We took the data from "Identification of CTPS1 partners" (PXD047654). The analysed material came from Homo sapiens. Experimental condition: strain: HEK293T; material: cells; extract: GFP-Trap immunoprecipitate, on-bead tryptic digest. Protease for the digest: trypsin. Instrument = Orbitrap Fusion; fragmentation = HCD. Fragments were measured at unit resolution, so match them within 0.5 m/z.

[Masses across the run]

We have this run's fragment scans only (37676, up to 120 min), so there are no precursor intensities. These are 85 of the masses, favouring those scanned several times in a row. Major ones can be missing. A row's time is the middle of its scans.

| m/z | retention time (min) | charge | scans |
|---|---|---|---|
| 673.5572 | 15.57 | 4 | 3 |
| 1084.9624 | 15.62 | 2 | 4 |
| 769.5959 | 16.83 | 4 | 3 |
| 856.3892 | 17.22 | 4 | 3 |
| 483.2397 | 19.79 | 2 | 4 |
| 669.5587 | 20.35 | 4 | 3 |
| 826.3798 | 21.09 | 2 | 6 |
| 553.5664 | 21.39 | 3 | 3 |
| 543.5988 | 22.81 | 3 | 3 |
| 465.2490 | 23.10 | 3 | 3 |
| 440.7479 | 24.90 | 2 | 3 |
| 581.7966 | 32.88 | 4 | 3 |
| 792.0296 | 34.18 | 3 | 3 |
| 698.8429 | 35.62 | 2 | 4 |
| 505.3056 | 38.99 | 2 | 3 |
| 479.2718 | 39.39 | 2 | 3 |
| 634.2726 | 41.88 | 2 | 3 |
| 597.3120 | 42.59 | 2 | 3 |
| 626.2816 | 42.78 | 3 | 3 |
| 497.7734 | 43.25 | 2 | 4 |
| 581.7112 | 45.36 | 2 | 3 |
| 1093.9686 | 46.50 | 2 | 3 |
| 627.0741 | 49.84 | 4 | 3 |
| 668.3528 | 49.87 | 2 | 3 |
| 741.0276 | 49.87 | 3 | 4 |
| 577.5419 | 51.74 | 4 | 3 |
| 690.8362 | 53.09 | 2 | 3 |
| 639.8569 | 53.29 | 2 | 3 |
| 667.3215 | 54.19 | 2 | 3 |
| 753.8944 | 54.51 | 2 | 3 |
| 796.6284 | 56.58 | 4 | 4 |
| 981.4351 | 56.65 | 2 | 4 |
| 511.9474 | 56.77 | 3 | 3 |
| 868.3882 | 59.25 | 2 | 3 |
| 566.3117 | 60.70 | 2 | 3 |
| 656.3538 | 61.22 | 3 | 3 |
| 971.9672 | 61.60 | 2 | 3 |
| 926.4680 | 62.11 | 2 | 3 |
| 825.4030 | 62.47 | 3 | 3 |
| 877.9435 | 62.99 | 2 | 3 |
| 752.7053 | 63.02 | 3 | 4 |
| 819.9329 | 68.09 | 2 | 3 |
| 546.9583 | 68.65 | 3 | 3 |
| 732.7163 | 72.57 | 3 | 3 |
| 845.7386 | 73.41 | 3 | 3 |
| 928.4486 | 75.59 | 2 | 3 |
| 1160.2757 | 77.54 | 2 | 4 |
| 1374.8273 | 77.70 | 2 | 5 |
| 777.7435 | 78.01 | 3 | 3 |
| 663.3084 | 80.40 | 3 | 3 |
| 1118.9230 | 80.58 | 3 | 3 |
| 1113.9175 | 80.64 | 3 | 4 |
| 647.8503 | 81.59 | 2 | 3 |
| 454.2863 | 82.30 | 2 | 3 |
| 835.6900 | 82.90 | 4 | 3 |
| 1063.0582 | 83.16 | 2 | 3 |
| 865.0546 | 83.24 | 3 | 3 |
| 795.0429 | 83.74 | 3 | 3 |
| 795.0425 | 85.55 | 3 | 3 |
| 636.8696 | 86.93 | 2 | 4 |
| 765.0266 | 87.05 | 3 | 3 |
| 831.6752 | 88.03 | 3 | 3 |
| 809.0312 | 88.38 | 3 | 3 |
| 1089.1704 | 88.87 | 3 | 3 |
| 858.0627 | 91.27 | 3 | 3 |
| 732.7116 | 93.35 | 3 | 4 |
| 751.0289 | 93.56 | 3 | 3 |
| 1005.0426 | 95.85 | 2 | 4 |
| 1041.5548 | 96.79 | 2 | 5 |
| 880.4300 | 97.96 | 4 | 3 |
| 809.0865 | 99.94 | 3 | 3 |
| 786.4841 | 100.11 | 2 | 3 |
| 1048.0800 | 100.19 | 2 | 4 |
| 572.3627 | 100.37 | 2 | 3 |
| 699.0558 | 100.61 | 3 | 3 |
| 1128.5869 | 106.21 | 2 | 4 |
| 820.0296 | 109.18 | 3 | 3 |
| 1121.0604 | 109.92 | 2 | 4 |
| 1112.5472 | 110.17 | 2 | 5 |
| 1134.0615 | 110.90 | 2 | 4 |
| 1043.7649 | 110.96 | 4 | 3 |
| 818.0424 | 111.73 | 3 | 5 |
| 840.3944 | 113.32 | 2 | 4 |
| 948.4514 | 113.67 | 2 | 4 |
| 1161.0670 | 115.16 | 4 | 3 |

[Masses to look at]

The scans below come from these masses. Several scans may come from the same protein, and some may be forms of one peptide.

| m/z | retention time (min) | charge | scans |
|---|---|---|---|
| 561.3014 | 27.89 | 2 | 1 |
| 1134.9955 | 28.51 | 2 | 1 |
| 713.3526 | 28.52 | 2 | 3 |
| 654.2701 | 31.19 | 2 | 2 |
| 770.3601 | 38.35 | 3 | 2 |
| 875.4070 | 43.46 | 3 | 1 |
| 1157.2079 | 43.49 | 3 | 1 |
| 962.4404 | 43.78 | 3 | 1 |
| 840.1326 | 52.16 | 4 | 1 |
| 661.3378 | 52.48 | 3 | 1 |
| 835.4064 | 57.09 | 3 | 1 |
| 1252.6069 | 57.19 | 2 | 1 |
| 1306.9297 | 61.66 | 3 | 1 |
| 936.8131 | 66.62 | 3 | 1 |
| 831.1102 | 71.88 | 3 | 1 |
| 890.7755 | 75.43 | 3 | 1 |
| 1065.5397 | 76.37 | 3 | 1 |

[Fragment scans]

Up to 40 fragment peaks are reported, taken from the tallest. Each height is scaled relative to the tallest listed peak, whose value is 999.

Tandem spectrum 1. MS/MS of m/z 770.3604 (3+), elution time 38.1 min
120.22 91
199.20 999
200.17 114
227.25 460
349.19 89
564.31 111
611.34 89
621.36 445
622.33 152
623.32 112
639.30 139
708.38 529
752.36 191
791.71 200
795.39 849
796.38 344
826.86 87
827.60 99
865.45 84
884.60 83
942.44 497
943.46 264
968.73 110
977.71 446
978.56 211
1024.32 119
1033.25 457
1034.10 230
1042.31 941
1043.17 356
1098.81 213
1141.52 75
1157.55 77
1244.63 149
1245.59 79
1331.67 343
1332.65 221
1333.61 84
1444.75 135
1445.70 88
Fragment annotation:
m/z 120.22: immonium F
m/z 199.20: a2
m/z 227.25: b2
m/z 349.19: y3
m/z 564.31: y5
m/z 611.34: b12-H2O^2+
m/z 621.36: y6
m/z 622.33: y6 iso1
m/z 639.30: b6-H2O
m/z 708.38: y7
m/z 791.71: y15^2+
m/z 795.39: y8
m/z 796.38: y8 iso1
m/z 826.86: y16^2+
m/z 865.45: b8
m/z 884.60: y17^2+
m/z 942.44: y9
m/z 943.46: y9 iso1
m/z 968.73: y19-H2O^2+
m/z 977.71: y19^2+
m/z 1024.32: b20^2+
m/z 1033.25: y20-H2O^2+
m/z 1042.31: y20^2+
m/z 1098.81: y21^2+
m/z 1157.55: y11
m/z 1244.63: y12
m/z 1245.59: y12 iso1
m/z 1331.67: y13
m/z 1332.65: y13 iso1
m/z 1444.75: y14
m/z 1445.70: y14 iso1
Match: LLEGEDAHLSSSQFSSGSQSSR, probability 0.99

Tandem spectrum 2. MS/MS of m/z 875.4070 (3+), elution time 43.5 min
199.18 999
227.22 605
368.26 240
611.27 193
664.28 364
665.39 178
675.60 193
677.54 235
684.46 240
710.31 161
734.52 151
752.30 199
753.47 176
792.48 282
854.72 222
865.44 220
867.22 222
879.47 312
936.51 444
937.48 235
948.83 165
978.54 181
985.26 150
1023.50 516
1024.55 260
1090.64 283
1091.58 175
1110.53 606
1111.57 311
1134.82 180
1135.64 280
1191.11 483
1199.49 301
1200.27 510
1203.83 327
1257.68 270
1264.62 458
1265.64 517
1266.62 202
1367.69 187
Compared with scan 1, the neutral mass is about 315.14 Da heavier. Shared peaks include that scan's b2 and b8. Moved by the same mass: scan 1's y3 to 664.28 (y6 here), y5 to 879.47 (y8 here), y6 to 936.51 (y9 here), y7 to 1023.50 (y10 here), y8 to 1110.53 (y11 here).
Fragment annotation:
m/z 199.18: a2
m/z 227.22: b2
m/z 611.27: b12-H2O^2+
m/z 664.28: y6
m/z 665.39: y6 iso1
m/z 675.60: b13-H2O^2+
m/z 684.46: b13^2+ or y13-H2O^2+
m/z 710.31: b7-H2O
m/z 792.48: y7
m/z 865.44: b8
m/z 879.47: y8
m/z 936.51: y9
m/z 937.48: y9 iso1
m/z 948.83: y18^2+
m/z 978.54: b9
m/z 1023.50: y10
m/z 1110.53: y11
m/z 1111.57: y11 iso1
m/z 1199.49: y23^2+
m/z 1203.83: b23^2+
m/z 1257.68: y12
m/z 1367.69: b13
Match: LLEGEDAHLSSSQFSSGSQSSRDVT, probability 0.99

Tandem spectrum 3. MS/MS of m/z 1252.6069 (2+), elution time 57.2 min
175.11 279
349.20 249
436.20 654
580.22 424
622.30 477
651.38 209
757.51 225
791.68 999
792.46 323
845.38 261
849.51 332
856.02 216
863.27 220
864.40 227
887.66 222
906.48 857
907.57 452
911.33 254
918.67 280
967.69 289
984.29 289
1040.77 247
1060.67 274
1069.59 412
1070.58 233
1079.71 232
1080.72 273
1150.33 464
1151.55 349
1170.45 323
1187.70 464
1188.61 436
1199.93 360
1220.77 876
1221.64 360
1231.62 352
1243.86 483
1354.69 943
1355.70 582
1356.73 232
Fragment annotation:
m/z 175.11: y1
m/z 349.20: y3
m/z 436.20: y4
m/z 622.30: y6
m/z 791.68: y16^2+
m/z 792.46: y8
m/z 849.51: y9
m/z 906.48: y10
m/z 907.57: y10 iso1
m/z 967.69: y20^2+
m/z 1069.59: y11
m/z 1070.58: y11 iso1
m/z 1079.71: b11
m/z 1170.45: y12
m/z 1243.86: precursor-H2O^2+
m/z 1354.69: y14
m/z 1355.70: y14 iso1
Match: ISSVLAGGSC(triox)RAPSTYGGGLSVSSSR, probability 0.75

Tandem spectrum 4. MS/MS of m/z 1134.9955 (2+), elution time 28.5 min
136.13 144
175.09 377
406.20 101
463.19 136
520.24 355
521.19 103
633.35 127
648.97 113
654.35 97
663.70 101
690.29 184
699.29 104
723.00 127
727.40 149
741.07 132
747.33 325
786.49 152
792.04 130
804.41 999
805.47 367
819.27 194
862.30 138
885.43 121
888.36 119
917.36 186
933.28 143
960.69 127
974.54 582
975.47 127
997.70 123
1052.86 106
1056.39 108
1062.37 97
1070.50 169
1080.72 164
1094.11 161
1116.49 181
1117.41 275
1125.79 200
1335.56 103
Fragment annotation:
m/z 175.09: y1
m/z 406.20: y4
m/z 463.19: y5
m/z 520.24: y6
m/z 521.19: y6 iso1
m/z 633.35: y7
m/z 690.29: y8
m/z 699.29: y16^2+
m/z 747.33: y9
m/z 804.41: y10
m/z 805.47: y10 iso1
m/z 917.36: y11
m/z 974.54: y12
m/z 975.47: y12 iso1
m/z 997.70: y22^2+
m/z 1116.49: a11
m/z 1125.79: precursor-H2O^2+
m/z 1335.56: b13-NH3
Match: QFTSSSSM(ox)KGSC(triox)GIGGGIGGGSSR, probability 0.85

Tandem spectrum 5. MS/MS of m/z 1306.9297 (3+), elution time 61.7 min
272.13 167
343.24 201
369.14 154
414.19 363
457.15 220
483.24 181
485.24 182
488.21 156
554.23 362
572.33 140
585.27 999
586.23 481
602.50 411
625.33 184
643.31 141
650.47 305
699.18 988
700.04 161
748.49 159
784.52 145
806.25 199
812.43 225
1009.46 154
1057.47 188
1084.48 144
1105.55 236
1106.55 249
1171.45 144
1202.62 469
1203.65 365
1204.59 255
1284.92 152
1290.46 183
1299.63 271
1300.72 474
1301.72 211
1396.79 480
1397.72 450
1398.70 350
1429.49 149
Fragment annotation:
m/z 272.13: b3
m/z 343.24: b4
m/z 414.19: b5
m/z 485.24: b6
m/z 488.21: y4
m/z 554.23: b7-H2O
m/z 572.33: b7
m/z 585.27: y5
m/z 586.23: y5 iso1
m/z 625.33: b8-H2O
m/z 643.31: b8
m/z 650.47: y11^2+
m/z 699.18: y12^2+
m/z 748.49: y6
m/z 784.52: b16-H2O^2+
m/z 806.25: b9 or y14^2+
m/z 1105.55: y9
m/z 1202.62: y10
m/z 1203.65: y10 iso1
m/z 1299.63: y11
m/z 1300.72: precursor-H2O^3+
m/z 1396.79: y12
m/z 1397.72: y12 iso1
Match: AAEAAASAYYNPGNPHNVYM(ox)PTSQPPPPPYYPPEDK as its M+1 isotope, probability 0.75; else AAEAAASAYYN(deam)PGNPHNVYM(ox)PTSQPPPPPYYPPEDK, probability 0.05

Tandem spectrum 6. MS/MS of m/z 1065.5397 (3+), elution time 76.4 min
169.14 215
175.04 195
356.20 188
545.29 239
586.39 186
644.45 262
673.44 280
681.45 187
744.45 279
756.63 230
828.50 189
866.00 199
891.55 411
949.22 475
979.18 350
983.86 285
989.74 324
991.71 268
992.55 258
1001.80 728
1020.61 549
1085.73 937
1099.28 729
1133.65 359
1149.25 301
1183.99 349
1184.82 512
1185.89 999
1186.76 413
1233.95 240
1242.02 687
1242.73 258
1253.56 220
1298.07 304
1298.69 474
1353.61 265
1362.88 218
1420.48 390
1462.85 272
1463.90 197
Fragment annotation:
m/z 175.04: y1
m/z 356.20: b3
m/z 545.29: y4
m/z 673.44: y5
m/z 744.45: y6
m/z 828.50: y21^3+
m/z 891.55: y7
m/z 1020.61: y8
m/z 1133.65: y9
m/z 1149.25: y19^2+
m/z 1184.82: y20^2+
m/z 1242.02: y21^2+
m/z 1298.69: y22^2+
m/z 1362.88: y23^2+ or y11
m/z 1420.48: y24^2+
Match: LNQDQLDAVSKYQEVTNN(deam)LEFAKELQR, probability 0.40; else LNQDQLDAVSKYQ(deam)EVTNNLEFAKELQR, probability 0.30; else LNQDQ(deam)LDAVSKYQEVTNNLEFAKELQR, probability 0.15; else LNQDQLDAVSKYQEVTN(deam)NLEFAKELQR, probability 0.05

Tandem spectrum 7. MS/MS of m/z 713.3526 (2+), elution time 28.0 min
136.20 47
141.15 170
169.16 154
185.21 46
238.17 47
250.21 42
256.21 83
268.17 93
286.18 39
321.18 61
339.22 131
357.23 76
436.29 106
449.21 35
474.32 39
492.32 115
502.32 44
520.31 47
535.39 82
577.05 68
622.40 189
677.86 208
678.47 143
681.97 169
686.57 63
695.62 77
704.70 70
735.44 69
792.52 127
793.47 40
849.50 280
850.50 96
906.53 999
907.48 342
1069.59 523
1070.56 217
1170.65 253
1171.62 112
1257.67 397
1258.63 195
Fragment annotation:
m/z 136.20: immonium Y
m/z 141.15: a2
m/z 169.16: b2
m/z 238.17: b3-H2O
m/z 256.21: b3
m/z 339.22: b4-H2O
m/z 357.23: b4
m/z 436.29: y4
m/z 492.32: a5
m/z 502.32: b5-H2O
m/z 520.31: b5
m/z 535.39: y5
m/z 577.05: y12-H2O^2+
m/z 622.40: y6
m/z 677.86: y14^2+
m/z 735.44: y7
m/z 792.52: y8
m/z 793.47: y8 iso1
m/z 849.50: y9
m/z 850.50: y9 iso1
m/z 906.53: y10
m/z 907.48: y10 iso1
m/z 1069.59: y11
m/z 1070.56: y11 iso1
m/z 1170.65: y12
m/z 1171.62: y12 iso1
m/z 1257.67: y13
m/z 1258.63: y13 iso1
Match: APSTYGGGLSVSSSR, probability 0.99

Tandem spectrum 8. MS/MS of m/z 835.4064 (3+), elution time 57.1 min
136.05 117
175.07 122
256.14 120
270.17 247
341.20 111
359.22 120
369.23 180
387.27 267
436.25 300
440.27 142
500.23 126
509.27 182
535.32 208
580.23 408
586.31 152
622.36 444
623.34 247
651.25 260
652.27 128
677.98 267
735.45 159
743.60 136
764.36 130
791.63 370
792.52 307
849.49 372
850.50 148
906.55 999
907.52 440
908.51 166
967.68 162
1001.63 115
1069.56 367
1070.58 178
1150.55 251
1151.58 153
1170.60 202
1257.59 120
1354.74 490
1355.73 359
Compared with scan 7, the neutral mass is about 1078.51 Da heavier. Recurring here: scan 7's y6, y7, y9, y10, y11, y12, y13 and y14^2+.
Fragment annotation:
m/z 136.05: immonium Y
m/z 175.07: y1
m/z 270.17: b3-H2O
m/z 359.22: a4
m/z 369.23: b4-H2O
m/z 387.27: b4
m/z 436.25: y4
m/z 500.23: b5
m/z 535.32: y5
m/z 622.36: y6
m/z 677.98: y14^2+
m/z 735.45: y7
m/z 791.63: y16^2+
m/z 849.49: y9
m/z 850.50: y9 iso1
m/z 906.55: y10
m/z 907.52: y10 iso1
m/z 967.68: y20^2+
m/z 1069.56: y11
m/z 1070.58: y11 iso1
m/z 1150.55: b12
m/z 1151.58: b12 iso1
m/z 1170.60: y12
m/z 1257.59: y13
m/z 1354.74: y14
m/z 1355.73: y14 iso1
Match: ISSVLAGGSC(triox)RAPSTYGGGLSVSSSR, probability 0.80

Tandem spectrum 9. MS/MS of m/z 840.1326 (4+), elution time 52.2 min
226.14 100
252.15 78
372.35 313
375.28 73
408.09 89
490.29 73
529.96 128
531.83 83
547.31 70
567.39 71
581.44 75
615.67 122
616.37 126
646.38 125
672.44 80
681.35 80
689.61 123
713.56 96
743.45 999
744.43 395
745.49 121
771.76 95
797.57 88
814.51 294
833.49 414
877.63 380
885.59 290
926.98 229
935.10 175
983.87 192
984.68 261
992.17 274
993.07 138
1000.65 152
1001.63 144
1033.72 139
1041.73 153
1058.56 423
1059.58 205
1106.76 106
Fragment annotation:
m/z 252.15: b2
m/z 372.35: y7^2+
m/z 375.28: y3
m/z 490.29: y4
m/z 547.31: b15^3+
m/z 646.38: y6
m/z 689.61: b19^3+
m/z 713.56: b12^2+
m/z 743.45: y7
m/z 744.43: y7 iso1
m/z 797.57: y8-NH3
m/z 814.51: y8
m/z 877.63: b16^2+
m/z 885.59: y9
m/z 926.98: b17^2+
m/z 983.87: b18^2+
m/z 1000.65: y10
m/z 1033.72: b19^2+
Match: NHEEEM(ox)NALRGQVGGDVNVEM(diox)DAAPGVDLSR, probability 0.85

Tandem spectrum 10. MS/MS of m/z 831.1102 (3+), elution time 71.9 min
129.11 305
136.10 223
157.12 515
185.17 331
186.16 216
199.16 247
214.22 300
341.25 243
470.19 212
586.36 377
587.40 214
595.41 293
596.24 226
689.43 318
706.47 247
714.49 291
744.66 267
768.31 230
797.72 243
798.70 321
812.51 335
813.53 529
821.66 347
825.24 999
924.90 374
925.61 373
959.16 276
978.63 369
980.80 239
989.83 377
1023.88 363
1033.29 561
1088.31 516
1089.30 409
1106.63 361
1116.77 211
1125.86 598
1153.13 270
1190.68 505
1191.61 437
Fragment annotation:
m/z 157.12: y1-H2O
m/z 214.22: a2
m/z 689.43: y20^3+
m/z 825.24: precursor-H2O^3+
m/z 924.90: y18^2+
m/z 978.63: y9
m/z 980.80: y19-H2O^2+
m/z 989.83: y19^2+
m/z 1023.88: b20^2+
m/z 1033.29: y20^2+
m/z 1106.63: y10
m/z 1116.77: y22-H2O^2+
m/z 1125.86: y22^2+
Match: QLGQSEGSVSLSLVKEQAFGGLTR, probability 0.90

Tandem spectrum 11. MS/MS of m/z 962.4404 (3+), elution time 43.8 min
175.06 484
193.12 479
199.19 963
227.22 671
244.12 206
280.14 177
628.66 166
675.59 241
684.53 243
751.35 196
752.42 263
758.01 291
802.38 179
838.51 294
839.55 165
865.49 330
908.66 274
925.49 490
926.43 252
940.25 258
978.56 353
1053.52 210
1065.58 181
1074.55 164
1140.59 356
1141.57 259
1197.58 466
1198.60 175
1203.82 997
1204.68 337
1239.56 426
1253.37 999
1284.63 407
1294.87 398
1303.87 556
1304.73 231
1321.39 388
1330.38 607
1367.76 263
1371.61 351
Compared with scan 2, this peptide measures about 261.10 Da heavier. Recurring here: scan 2's b2, b8, b9, b13 and b23^2+. Shifted by that mass: that scan's y6 to 925.49 (y9 here), y7 to 1053.52 (y10 here), y8 to 1140.59 (y11 here), y9 to 1197.58 (y12 here), y10 to 1284.63 (y13 here).
Fragment annotation:
m/z 193.12: y2
m/z 199.19: a2
m/z 227.22: b2
m/z 280.14: y3
m/z 675.59: b13-H2O^2+
m/z 684.53: b13^2+
m/z 751.35: y7
m/z 758.01: b14^2+
m/z 838.51: y8
m/z 839.55: y8 iso1
m/z 865.49: b8
m/z 925.49: y9
m/z 926.43: y9 iso1
m/z 978.56: b9
m/z 1053.52: y10
m/z 1065.58: b10
m/z 1140.59: y11
m/z 1141.57: y11 iso1
m/z 1197.58: y12
m/z 1198.60: y12 iso1
m/z 1203.82: b23^2+
m/z 1239.56: b12
m/z 1253.37: b24^2+
m/z 1284.63: y13
m/z 1294.87: b25-H2O^2+
m/z 1303.87: b25^2+
m/z 1330.38: y26^2+
m/z 1367.76: b13
m/z 1371.61: y14
Match: LLEGEDAHLSSSQFSSGSQSSRDVTSSS, probability 0.99

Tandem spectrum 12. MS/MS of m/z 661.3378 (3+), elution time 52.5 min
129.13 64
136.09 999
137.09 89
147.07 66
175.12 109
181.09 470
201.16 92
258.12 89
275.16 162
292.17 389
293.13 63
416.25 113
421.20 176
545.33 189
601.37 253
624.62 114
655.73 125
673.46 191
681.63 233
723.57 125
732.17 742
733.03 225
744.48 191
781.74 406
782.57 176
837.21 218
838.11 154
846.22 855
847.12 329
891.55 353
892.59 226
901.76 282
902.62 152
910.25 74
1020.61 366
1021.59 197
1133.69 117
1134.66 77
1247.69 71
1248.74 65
Fragment annotation:
m/z 136.09: immonium Y
m/z 175.12: y1
m/z 275.16: b2-NH3
m/z 292.17: b2
m/z 416.25: y3
m/z 421.20: b3
m/z 545.33: y4
m/z 624.62: y10^2+
m/z 673.46: y5
m/z 681.63: y11^2+
m/z 732.17: y12^2+
m/z 744.48: y6
m/z 781.74: y13^2+
m/z 837.21: y14-H2O^2+
m/z 846.22: y14^2+
m/z 891.55: y7
m/z 892.59: y7 iso1
m/z 910.25: y15^2+
m/z 1020.61: y8
m/z 1021.59: y8 iso1
m/z 1133.69: y9
m/z 1134.66: y9 iso1
m/z 1247.69: y10
m/z 1248.74: y10 iso1
Match: YQEVTNNLEFAKELQR, probability 0.99

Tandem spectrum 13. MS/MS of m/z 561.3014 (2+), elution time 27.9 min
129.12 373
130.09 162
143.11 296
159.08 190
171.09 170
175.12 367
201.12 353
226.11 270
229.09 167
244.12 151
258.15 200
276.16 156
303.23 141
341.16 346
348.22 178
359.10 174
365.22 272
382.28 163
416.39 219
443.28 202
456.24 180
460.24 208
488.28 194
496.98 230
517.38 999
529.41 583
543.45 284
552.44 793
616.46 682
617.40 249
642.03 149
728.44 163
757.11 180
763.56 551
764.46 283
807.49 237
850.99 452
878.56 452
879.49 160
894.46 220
Fragment annotation:
m/z 175.12: y1
m/z 201.12: b2
m/z 244.12: y2-H2O
m/z 258.15: b3
m/z 341.16: b4-H2O
m/z 359.10: b4 or y3
m/z 382.28: y7^2+
m/z 456.24: b5
m/z 496.98: y10^2+
m/z 552.44: precursor-H2O^2+
m/z 763.56: y7
m/z 764.46: y7 iso1
Match: EAGTPPPIPSR, probability 0.99

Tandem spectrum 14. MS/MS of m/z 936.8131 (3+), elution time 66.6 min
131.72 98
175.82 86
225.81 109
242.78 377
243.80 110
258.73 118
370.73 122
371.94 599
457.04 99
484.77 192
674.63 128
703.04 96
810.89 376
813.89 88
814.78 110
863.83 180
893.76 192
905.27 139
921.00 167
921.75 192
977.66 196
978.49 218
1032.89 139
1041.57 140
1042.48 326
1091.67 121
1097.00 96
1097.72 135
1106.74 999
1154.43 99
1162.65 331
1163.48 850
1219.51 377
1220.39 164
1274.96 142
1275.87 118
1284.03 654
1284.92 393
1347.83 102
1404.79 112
Fragment annotation:
m/z 225.81: b2-NH3
m/z 242.78: b2
m/z 371.94: b3
m/z 457.04: a4
m/z 484.77: b8^2+ or b4
m/z 813.89: y13^2+
m/z 863.83: y14^2+
m/z 921.00: y15^2+
m/z 977.66: y16^2+
m/z 1032.89: y17-NH3^2+ or y17-H2O^2+
m/z 1041.57: y17^2+
m/z 1097.00: y18-H2O^2+
m/z 1154.43: a10
m/z 1162.65: y19^2+
m/z 1219.51: y20^2+
m/z 1274.96: y21-NH3^2+ or y21-H2O^2+
m/z 1284.03: y21^2+
m/z 1347.83: y22^2+
Match: IQ(deam)EIIEQLDVTTSEYEKEKLNER, probability 0.75; else IQEIIEQLDVTTSEYEKEKLNER as its M+1 isotope, probability 0.10

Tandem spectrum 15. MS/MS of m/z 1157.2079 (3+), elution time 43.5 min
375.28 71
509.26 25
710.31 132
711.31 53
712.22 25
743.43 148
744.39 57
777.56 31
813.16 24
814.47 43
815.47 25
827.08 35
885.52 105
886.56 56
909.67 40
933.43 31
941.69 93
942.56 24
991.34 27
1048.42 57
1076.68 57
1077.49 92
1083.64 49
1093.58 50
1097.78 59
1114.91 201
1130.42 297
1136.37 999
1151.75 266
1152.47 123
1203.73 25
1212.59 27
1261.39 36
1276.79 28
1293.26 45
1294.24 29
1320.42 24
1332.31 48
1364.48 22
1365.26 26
Compared with scan 9, the neutral mass is about 112.10 Da heavier. Shared peaks include scan 9's y3, y7, y8 and y9.
Fragment annotation:
m/z 375.28: y3
m/z 509.26: b4
m/z 743.43: y7
m/z 744.39: y7 iso1
m/z 777.56: b13^2+
m/z 814.47: y8
m/z 815.47: y8 iso1
m/z 827.08: b14^2+
m/z 885.52: y9
m/z 886.56: y9 iso1
m/z 909.67: y18^2+
m/z 941.69: b17^2+
m/z 1076.68: y30^3+
m/z 1097.78: b20^2+
m/z 1114.91: y31^3+
m/z 1130.42: y11-NH3
m/z 1212.59: b10
m/z 1276.79: y12
m/z 1293.26: b23^2+
m/z 1364.48: b25^2+
Match: KNHEEEM(ox)NALRGQVGGDVNVEM(ox)DAAPGVDLSR, probability 0.90

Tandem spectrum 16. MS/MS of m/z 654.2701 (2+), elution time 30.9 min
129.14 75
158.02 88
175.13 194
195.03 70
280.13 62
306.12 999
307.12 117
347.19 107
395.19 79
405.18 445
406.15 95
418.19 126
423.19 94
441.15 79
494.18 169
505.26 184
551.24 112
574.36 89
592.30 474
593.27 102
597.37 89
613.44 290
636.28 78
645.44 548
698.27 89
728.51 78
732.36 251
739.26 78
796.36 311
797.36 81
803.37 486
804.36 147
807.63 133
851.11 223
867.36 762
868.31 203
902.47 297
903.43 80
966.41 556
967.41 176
Fragment annotation:
m/z 158.02: b1
m/z 175.13: y1
m/z 405.18: y3
m/z 406.15: y3 iso1
m/z 505.26: b4
m/z 645.44: precursor-H2O^2+
m/z 803.37: y7
m/z 804.36: y7 iso1
Match: (ac)-DPFCHSSSETR, probability 0.90

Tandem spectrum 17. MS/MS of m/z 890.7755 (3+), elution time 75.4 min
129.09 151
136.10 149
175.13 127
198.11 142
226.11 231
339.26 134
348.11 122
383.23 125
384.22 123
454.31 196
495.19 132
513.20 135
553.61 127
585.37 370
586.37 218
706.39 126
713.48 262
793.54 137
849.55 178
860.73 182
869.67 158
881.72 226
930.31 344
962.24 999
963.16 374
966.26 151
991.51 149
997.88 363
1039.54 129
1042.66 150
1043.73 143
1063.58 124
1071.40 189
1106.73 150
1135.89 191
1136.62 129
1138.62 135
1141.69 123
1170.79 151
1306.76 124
Fragment annotation:
m/z 129.09: y1-H2O
m/z 136.10: immonium Y
m/z 198.11: b3-H2O
m/z 339.26: b7^2+
m/z 383.23: b5-H2O
m/z 513.20: b6-NH3
m/z 585.37: y5
m/z 713.48: y6
m/z 849.55: y14^2+
m/z 860.73: y7
m/z 962.24: y16^2+
m/z 997.88: y17^2+
m/z 1071.40: y18^2+
m/z 1106.73: y9
m/z 1135.89: y19^2+
m/z 1306.76: y11
Match: GGTNAEM(ox)APQIDYTVM(ox)VFKPIVEK, probability 0.90

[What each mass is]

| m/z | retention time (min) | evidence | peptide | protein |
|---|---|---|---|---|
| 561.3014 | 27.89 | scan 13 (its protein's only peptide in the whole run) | EAGTPPPIPSR | SLC2A7 (rests on one peptide) |
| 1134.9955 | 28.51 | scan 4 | QFTSSSSM(ox)KGSC(triox)GIGGGIGGGSSR | KRT14 (or a close relative), a contaminant |
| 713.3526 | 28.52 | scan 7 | APSTYGGGLSVSSSR | KRT14 (or a close relative), a contaminant |
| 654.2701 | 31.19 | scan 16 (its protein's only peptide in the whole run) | (ac)-DPFCHSSSETR | SPATS2L (rests on one peptide) |
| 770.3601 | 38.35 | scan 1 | LLEGEDAHLSSSQFSSGSQSSR | KRT14 (or a close relative), a contaminant |
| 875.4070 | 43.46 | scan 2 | LLEGEDAHLSSSQFSSGSQSSRDVT | KRT14 (or a close relative), a contaminant |
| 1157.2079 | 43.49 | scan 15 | KNHEEEM(ox)NALRGQVGGDVNVEM(ox)DAAPGVDLSR | KRT14 (or a close relative), a contaminant |
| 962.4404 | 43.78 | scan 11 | LLEGEDAHLSSSQFSSGSQSSRDVTSSS | KRT14 (or a close relative), a contaminant |
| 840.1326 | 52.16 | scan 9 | NHEEEM(ox)NALRGQVGGDVNVEM(diox)DAAPGVDLSR | KRT14 (or a close relative), a contaminant |
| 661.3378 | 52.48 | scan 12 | YQEVTNNLEFAKELQR | CAPRIN1 |
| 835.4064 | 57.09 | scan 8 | ISSVLAGGSC(triox)RAPSTYGGGLSVSSSR (uncertain) | KRT14 (or a close relative), a contaminant, if the peptide is right |
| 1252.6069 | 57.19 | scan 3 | ISSVLAGGSC(triox)RAPSTYGGGLSVSSSR (uncertain) | KRT14 (or a close relative), a contaminant, if the peptide is right |
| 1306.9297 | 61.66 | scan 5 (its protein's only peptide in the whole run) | AAEAAASAYYNPGNPHNVYM(ox)PTSQPPPPPYYPPEDK as its M+1 isotope (uncertain) | WBP2, if the peptide is right (rests on one peptide) |
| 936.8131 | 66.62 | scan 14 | IQ(deam)EIIEQLDVTTSEYEKEKLNER (modification uncertain) | HSPD1 |
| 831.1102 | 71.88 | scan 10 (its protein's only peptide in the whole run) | QLGQSEGSVSLSLVKEQAFGGLTR | REXO4 (rests on one peptide) |
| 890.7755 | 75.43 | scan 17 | GGTNAEM(ox)APQIDYTVM(ox)VFKPIVEK | RTCA |
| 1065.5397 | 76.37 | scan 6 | LNQDQLDAVSKYQEVTNN(deam)LEFAKELQR (site uncertain) | CAPRIN1 |

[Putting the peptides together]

- Scans 1, 2, 4, 7, 9, 11 and 15: 7 peptides of Keratin, type I cytoskeletal 14 (KRT14, P02533), a common contaminant. These scans cover residues 7-30, 42-56, 251-282 and 418-445 of its 472 residues. 1 of the peptides could also come from a close relative. Scans 3 and 8 may belong here too.
- Scans 6 and 12: 2 peptides of Caprin-1 (CAPRIN1, Q14444). These scans cover residues 88-114 of its 709 residues.